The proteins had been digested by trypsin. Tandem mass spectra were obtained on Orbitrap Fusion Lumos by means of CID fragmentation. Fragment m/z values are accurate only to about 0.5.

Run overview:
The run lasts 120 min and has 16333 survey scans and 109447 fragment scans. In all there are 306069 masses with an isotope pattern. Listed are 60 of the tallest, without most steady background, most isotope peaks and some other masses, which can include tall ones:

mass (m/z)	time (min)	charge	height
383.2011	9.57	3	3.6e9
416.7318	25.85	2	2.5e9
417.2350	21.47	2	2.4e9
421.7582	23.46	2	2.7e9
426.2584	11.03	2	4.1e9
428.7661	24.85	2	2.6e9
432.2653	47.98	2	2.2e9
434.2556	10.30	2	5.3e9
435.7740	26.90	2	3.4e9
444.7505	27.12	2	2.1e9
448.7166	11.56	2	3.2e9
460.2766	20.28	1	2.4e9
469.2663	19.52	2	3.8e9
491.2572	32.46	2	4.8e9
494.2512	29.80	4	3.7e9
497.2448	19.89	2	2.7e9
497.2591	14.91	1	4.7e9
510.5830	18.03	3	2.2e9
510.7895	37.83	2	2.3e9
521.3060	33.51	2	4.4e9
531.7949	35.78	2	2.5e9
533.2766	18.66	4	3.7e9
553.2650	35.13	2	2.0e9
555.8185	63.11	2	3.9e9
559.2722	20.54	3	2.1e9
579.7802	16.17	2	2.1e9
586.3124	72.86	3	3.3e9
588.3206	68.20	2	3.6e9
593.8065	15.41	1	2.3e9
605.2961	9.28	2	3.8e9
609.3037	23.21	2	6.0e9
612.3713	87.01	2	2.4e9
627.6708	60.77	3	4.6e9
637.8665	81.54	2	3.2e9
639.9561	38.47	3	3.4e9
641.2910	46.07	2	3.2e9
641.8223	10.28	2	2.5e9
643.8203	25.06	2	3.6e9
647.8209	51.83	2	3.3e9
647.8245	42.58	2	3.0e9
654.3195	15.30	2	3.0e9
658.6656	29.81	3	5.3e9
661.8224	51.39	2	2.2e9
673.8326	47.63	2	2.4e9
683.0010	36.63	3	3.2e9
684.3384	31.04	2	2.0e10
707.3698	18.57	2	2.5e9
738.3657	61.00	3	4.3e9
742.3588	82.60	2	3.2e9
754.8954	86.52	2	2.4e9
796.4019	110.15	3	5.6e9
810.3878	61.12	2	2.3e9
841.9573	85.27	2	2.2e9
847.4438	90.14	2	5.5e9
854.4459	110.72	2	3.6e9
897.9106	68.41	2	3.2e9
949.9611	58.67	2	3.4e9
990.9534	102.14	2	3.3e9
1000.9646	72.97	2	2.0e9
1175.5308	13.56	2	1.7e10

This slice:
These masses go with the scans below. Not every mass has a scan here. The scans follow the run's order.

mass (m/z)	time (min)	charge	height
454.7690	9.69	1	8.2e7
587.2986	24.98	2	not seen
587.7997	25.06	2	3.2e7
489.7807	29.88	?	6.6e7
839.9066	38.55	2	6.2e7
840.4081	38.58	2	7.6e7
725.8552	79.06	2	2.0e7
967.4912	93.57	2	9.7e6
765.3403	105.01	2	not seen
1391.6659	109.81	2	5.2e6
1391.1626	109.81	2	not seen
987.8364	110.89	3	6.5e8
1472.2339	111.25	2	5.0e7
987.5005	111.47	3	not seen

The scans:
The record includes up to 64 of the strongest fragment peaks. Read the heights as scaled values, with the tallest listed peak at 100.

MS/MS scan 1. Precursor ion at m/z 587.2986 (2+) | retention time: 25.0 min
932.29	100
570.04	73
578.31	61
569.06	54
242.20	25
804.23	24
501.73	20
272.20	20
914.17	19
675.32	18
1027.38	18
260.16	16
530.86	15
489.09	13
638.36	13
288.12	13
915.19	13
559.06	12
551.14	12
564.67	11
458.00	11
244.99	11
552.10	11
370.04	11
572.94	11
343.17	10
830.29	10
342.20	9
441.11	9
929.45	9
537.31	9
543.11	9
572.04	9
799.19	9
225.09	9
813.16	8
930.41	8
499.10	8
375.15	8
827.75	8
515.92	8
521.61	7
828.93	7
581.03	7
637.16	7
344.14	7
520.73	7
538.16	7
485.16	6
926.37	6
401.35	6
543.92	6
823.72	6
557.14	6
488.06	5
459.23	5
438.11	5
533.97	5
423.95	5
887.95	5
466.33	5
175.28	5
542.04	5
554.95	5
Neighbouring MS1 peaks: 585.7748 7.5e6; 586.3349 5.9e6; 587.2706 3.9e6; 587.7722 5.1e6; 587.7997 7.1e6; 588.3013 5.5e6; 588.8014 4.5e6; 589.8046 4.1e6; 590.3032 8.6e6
ID: LQQEWNDIK [99%]
Interpreted peaks:
- y2, 260.16
- y3, 375.15
- y4, 489.09
- y4(2+), 244.99
- y5, 675.32
- y6, 804.23
- y7, 932.29
- y8(2+), 530.86
- b3, 370.04
- b4, 499.10
- b6, 799.19
- b7, 914.17
- b8, 1027.38
- y8-H2O(2+), 521.61
- b2-NH3, 225.09
- a3, 342.20
- precursor-H2O(2+), 578.31
- b7+i, 915.19

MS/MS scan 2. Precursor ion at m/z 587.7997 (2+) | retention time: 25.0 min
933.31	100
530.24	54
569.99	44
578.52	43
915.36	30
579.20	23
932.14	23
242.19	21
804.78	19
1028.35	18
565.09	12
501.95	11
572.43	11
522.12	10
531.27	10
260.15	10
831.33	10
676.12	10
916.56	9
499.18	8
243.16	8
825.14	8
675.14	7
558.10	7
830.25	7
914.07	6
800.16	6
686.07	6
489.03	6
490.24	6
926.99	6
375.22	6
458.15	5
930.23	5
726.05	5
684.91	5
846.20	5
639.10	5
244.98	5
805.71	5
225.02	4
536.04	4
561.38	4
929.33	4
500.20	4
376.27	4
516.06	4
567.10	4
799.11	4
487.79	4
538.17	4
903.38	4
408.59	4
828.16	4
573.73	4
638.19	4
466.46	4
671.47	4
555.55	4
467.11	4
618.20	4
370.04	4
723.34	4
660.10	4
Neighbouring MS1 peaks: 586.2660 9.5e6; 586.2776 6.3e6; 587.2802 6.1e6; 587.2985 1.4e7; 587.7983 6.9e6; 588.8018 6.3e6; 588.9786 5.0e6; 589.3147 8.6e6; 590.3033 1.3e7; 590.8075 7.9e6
ID: LQQEWNDIK as its M+1 isotope [90%]; alternatively LQQEWN(deam)DIK [5%]
Interpreted peaks (best match):
- y2, 260.15
- y3, 375.22
- y7, 932.14
- b2, 242.19
- b3, 370.04
- b4, 499.18
- y7-NH3, 915.36
- b2-NH3, 225.02
- precursor-H2O(2+), 578.52
- precursor-NH3(2+), 579.20

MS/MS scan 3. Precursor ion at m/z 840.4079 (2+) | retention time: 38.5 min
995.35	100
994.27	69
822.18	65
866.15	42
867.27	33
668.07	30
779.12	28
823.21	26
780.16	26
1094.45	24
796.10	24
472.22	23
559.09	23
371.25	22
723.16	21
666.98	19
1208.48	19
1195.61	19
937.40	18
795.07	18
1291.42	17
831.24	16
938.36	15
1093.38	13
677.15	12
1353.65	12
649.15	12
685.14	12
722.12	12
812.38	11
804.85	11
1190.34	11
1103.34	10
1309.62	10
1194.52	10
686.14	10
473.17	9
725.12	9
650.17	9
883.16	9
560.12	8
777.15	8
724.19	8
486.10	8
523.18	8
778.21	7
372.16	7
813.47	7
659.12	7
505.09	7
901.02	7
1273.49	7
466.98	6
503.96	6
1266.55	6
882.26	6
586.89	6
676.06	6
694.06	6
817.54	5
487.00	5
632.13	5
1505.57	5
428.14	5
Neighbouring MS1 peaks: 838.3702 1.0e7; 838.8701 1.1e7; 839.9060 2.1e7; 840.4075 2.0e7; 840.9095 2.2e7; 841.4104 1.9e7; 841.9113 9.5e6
ID: YYSATVGASGYSTPVR as its M+1 isotope [99%]
Interpreted peaks:
- y3, 371.25
- y4, 472.22
- y5, 559.09
- y6, 722.12
- y7, 779.12
- y8, 866.15
- y9, 937.40
- y10, 994.27
- y11, 1093.38
- y12, 1194.52
- b6, 685.14
- b4-H2O, 466.98
- b6-H2O, 666.98
- b8-H2O, 795.07
- b9-H2O, 882.26
- y3+i, 372.16
- y4+i, 473.17
- y5+i, 560.12

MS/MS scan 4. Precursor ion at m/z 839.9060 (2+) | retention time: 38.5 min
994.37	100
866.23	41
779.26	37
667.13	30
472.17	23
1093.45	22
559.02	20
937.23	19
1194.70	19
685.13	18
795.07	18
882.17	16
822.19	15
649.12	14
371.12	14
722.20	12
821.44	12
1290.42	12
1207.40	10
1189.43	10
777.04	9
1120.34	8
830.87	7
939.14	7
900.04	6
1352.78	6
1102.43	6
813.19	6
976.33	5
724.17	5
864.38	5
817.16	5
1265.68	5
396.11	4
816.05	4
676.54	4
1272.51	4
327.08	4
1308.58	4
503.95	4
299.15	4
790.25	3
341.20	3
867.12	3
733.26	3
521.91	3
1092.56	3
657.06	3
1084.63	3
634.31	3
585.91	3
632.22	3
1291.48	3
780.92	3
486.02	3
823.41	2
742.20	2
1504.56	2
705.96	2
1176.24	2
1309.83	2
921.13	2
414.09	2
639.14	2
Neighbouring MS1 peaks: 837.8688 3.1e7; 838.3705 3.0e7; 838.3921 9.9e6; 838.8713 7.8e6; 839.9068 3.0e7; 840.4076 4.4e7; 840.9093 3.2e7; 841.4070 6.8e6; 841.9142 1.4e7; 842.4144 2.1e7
ID: YYSATVGASGYSTPVR [99%]
Interpreted peaks:
- y3, 371.12
- y4, 472.17
- y5, 559.02
- y6, 722.20
- y7, 779.26
- y8, 866.23
- y9, 937.23
- y10, 994.37
- y11, 1093.45
- b2, 327.08
- b3, 414.09
- b6, 685.13
- b7, 742.20
- b8, 813.19
- b11, 1120.34
- b12, 1207.40
- b13, 1308.58
- b15, 1504.56
- y10-H2O, 976.33
- b3-H2O, 396.11
- b6-H2O, 667.13
- b7-H2O, 724.17
- b9-H2O, 882.17
- b11-H2O, 1102.43
- b12-H2O, 1189.43
- b13-H2O, 1290.42
- precursor-H2O(2+), 830.87
- y8+i, 867.12
- b13-H2O+i, 1291.48

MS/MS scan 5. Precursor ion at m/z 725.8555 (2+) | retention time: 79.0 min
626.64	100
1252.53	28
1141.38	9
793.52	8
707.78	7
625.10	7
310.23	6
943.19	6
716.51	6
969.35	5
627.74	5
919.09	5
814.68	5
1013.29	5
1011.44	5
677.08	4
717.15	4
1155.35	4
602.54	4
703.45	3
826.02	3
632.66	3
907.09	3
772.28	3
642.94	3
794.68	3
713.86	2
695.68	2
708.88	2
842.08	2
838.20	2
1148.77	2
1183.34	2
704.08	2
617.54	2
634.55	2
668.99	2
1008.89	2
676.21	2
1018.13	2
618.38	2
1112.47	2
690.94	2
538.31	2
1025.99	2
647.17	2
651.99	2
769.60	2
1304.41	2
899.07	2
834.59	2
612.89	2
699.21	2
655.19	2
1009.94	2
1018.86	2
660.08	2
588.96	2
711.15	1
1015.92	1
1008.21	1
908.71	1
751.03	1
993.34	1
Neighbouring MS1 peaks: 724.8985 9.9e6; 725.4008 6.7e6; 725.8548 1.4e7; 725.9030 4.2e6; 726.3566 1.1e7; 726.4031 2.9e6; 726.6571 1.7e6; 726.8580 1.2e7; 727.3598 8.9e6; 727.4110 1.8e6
ID: PTPWMNVSLDYK [99%]
Interpreted peaks:
- y2, 310.23
- y5, 625.10
- y7, 838.20
- y8, 969.35
- y9, 1155.35
- y10, 1252.53
- y10(2+), 626.64
- b10, 1141.38

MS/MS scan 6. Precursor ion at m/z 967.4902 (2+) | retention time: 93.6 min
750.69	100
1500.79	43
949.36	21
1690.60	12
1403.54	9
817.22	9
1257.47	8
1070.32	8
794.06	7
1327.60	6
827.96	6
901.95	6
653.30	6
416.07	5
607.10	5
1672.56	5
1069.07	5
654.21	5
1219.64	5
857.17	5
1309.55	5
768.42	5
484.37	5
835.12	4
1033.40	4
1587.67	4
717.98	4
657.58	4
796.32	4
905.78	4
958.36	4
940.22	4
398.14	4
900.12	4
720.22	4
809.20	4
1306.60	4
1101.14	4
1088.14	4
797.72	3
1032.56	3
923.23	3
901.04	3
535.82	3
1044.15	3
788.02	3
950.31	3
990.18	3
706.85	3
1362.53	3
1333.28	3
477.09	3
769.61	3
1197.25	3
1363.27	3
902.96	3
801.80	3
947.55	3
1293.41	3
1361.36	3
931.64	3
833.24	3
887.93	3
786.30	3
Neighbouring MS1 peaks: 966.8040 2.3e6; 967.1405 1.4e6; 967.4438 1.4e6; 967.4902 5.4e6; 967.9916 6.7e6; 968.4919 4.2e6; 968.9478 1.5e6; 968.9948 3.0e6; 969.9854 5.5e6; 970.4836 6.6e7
ID: TGTSSPPSEQELLSYIPK [99%]
Interpreted peaks:
- y5, 607.10
- y6, 720.22
- y7, 833.24
- y10, 1219.64
- y11, 1306.60
- y12, 1403.54
- y13, 1500.79
- y13(2+), 750.69
- y14, 1587.67
- b13, 1327.60
- b16, 1690.60
- b5-H2O, 416.07
- b13-H2O, 1309.55
- b16-H2O, 1672.56
- precursor-H2O(2+), 958.36

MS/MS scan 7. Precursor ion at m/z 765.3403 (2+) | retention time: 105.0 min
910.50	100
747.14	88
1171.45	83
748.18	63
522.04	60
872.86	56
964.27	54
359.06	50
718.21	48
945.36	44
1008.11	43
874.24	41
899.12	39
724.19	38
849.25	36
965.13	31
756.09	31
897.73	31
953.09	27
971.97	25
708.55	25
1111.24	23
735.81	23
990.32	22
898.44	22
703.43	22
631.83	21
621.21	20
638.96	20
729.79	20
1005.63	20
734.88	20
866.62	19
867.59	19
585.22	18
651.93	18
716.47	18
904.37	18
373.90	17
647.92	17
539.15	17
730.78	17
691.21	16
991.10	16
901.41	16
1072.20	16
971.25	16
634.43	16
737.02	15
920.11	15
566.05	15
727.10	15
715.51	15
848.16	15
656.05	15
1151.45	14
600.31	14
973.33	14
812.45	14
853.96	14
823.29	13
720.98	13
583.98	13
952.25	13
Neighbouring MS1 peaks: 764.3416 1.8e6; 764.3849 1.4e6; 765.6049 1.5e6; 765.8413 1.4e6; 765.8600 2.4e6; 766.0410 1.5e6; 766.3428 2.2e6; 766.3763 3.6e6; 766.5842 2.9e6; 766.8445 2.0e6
ID: GVDFFDC(nem)VYPSR [99%]
Interpreted peaks:
- y3, 359.06
- y4, 522.04
- y5, 621.21
- y6, 849.25
- y7, 964.27
- y8, 1111.24
- b5, 566.05
- b8, 1008.11
- b9, 1171.45
- b8-H2O, 990.32
- precursor-H2O(2+), 756.09
- y7+i, 965.13

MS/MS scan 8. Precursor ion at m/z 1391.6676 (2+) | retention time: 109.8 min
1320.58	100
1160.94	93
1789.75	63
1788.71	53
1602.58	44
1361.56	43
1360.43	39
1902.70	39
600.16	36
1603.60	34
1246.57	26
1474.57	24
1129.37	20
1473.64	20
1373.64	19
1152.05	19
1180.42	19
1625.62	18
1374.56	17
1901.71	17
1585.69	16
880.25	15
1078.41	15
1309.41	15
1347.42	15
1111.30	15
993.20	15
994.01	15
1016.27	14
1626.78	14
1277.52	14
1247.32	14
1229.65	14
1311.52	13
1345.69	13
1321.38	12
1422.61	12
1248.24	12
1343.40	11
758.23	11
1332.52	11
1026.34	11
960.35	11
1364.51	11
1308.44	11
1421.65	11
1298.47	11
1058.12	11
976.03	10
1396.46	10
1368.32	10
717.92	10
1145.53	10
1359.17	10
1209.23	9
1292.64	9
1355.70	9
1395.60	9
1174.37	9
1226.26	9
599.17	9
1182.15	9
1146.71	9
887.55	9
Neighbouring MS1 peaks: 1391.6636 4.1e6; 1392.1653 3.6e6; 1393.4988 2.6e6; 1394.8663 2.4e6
ID: AYNIPSAYIWEINTEEEGTPDQIK as its M+1 isotope [95%]
Interpreted peaks:
- y5, 600.16
- y7, 758.23
- y9, 1016.27
- y11, 1246.57
- y12, 1360.43
- y13, 1473.64
- y14, 1602.58
- y15, 1788.71
- y16, 1901.71
- y20(2+), 1160.94
- y23(2+), 1355.70
- b8, 880.25
- b9, 993.20
- b11, 1308.44
- b12, 1421.65
- y12-NH3, 1343.40
- y14+i, 1603.60
- y15+i, 1789.75

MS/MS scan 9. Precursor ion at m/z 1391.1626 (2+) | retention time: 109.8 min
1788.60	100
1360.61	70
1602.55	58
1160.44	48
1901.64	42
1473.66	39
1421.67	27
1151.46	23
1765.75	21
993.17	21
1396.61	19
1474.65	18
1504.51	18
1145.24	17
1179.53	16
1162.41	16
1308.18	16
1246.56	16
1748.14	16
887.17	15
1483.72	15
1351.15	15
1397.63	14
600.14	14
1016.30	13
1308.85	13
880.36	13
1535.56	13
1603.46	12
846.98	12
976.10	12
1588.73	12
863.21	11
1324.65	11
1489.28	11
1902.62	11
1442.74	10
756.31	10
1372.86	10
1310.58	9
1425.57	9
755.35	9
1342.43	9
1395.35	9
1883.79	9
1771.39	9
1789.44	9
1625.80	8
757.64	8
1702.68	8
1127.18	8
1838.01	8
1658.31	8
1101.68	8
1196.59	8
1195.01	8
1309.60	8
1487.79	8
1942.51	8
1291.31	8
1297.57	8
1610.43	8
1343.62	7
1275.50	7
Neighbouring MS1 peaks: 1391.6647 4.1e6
ID: AYNIPSAYIWEINTEEEGTPDQIK [90%]
Interpreted peaks:
- y5, 600.14
- y8, 887.17
- y9, 1016.30
- y10, 1145.24
- y11, 1246.56
- y12, 1360.61
- y13, 1473.66
- y14, 1602.55
- y15, 1788.60
- y16, 1901.64
- y20(2+), 1160.44
- b8, 880.36
- b9, 993.17
- b10, 1179.53
- b12, 1421.67
- b13, 1535.56
- b15, 1765.75
- y12-H2O, 1342.43
- y16-H2O, 1883.79
- b8-NH3, 863.21
- b9-NH3, 976.10
- b10-NH3, 1162.41
- b11-NH3, 1291.31
- a10 or y20-H2O(2+), 1151.46
- y12-H2O+i, 1343.62
- y13+i, 1474.65
- y14+i, 1603.46
- y15+i, 1789.44
- y16+i, 1902.62

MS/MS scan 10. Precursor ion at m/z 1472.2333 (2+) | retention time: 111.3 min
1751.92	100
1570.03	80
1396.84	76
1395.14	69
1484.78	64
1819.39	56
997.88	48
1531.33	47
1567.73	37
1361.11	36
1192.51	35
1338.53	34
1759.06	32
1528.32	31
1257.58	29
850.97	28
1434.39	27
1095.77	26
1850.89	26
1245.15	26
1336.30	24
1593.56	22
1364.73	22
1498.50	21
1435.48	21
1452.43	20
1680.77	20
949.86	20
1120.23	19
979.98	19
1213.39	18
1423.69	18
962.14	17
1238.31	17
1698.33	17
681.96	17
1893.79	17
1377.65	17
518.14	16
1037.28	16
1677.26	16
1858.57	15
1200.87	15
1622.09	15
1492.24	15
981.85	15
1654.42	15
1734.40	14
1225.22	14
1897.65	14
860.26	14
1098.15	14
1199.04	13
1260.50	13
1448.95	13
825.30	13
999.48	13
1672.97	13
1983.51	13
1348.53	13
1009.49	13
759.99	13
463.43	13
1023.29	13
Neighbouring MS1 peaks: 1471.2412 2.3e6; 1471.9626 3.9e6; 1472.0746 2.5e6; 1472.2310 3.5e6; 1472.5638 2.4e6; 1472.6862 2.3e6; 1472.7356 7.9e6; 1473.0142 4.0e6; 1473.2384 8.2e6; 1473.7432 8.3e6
ID: (pyro)-QMFGAEGFEIVAINDLTSPDMLAHLLK [99%]
Interpreted peaks:
- y7, 825.30
- y9, 1037.28
- y12, 1338.53
- y14, 1567.73
- y15, 1680.77
- y16, 1751.92
- y17, 1850.89
- b5, 518.14
- b11, 1192.51
- b9-H2O, 962.14
- a13, 1348.53

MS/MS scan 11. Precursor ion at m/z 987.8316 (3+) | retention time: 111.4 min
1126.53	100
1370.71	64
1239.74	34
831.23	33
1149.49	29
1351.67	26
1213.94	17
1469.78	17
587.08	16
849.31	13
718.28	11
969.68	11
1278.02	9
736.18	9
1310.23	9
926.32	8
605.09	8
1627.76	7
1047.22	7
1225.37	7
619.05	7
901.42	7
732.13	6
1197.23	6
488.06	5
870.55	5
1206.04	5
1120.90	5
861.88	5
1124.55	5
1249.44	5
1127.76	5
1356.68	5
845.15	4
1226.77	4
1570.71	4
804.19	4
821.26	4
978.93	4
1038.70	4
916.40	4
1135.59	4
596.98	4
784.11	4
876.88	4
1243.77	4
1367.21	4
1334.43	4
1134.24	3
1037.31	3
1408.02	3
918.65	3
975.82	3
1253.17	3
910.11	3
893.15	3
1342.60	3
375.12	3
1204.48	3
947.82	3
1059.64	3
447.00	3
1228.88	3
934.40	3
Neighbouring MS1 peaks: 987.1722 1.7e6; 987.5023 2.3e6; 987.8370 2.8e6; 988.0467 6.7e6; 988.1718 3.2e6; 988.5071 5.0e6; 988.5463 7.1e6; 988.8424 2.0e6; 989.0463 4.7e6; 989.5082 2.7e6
ID: QMFGAEGFEIVAIN(deam)DLTSPDMLAHLLK [85%]
Interpreted peaks:
- y10, 1124.55
- y16(2+), 876.88
- y21(2+), 1149.49
- y22(2+), 1213.94
- y24(2+), 1278.02
- b23(2+), 1226.77
- y13-H2O(2+), 718.28
- b25(2+) or y25(2+), 1351.67

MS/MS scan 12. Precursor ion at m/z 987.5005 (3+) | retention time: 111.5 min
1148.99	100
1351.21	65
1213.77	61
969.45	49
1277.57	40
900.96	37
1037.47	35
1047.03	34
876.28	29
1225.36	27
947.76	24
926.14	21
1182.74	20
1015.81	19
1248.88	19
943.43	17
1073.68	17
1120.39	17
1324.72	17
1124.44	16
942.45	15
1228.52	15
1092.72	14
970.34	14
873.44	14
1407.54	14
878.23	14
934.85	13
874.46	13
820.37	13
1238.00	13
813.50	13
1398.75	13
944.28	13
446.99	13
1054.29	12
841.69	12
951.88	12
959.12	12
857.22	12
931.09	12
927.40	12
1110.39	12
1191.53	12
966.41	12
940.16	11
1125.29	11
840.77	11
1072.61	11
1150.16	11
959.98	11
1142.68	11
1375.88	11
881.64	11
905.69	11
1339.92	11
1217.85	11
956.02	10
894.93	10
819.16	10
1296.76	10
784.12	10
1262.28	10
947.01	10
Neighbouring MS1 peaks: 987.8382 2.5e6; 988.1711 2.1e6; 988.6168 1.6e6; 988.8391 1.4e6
Relative to scan 11, this peptide measures about 0.99 Da lighter. Recurring here: scan 11's y10, y22(2+) and y24(2+).
ID: QMFGAEGFEIVAINDLTSPDMLAHLLK [99%]
Interpreted peaks:
- y9, 1037.47
- y10, 1124.44
- y11, 1225.36
- y15(2+), 840.77
- y16(2+), 876.28
- y17(2+), 926.14
- y19(2+), 1047.03
- y20(2+), 1120.39
- y21(2+), 1148.99
- y22(2+), 1213.77
- y23(2+), 1248.88
- y24(2+), 1277.57
- y25(3+), 900.96
- b10, 1110.39
- b26-H2O(2+), 1398.75
- y25(2+) or b25(2+), 1351.21
- y10+i, 1125.29

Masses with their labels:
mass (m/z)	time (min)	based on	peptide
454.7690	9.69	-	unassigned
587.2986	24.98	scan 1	LQQEWNDIK
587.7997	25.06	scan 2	LQQEWNDIK as its M+1 isotope
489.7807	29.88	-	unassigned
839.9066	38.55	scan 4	YYSATVGASGYSTPVR
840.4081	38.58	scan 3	YYSATVGASGYSTPVR as its M+1 isotope
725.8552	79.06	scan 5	PTPWMNVSLDYK
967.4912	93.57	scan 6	TGTSSPPSEQELLSYIPK
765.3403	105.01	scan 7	GVDFFDC(nem)VYPSR
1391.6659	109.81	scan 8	AYNIPSAYIWEINTEEEGTPDQIK as its M+1 isotope
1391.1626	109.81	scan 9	AYNIPSAYIWEINTEEEGTPDQIK
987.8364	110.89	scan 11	QMFGAEGFEIVAIN(deam)DLTSPDMLAHLLK
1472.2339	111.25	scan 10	(pyro)-QMFGAEGFEIVAINDLTSPDMLAHLLK
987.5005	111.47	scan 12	QMFGAEGFEIVAINDLTSPDMLAHLLK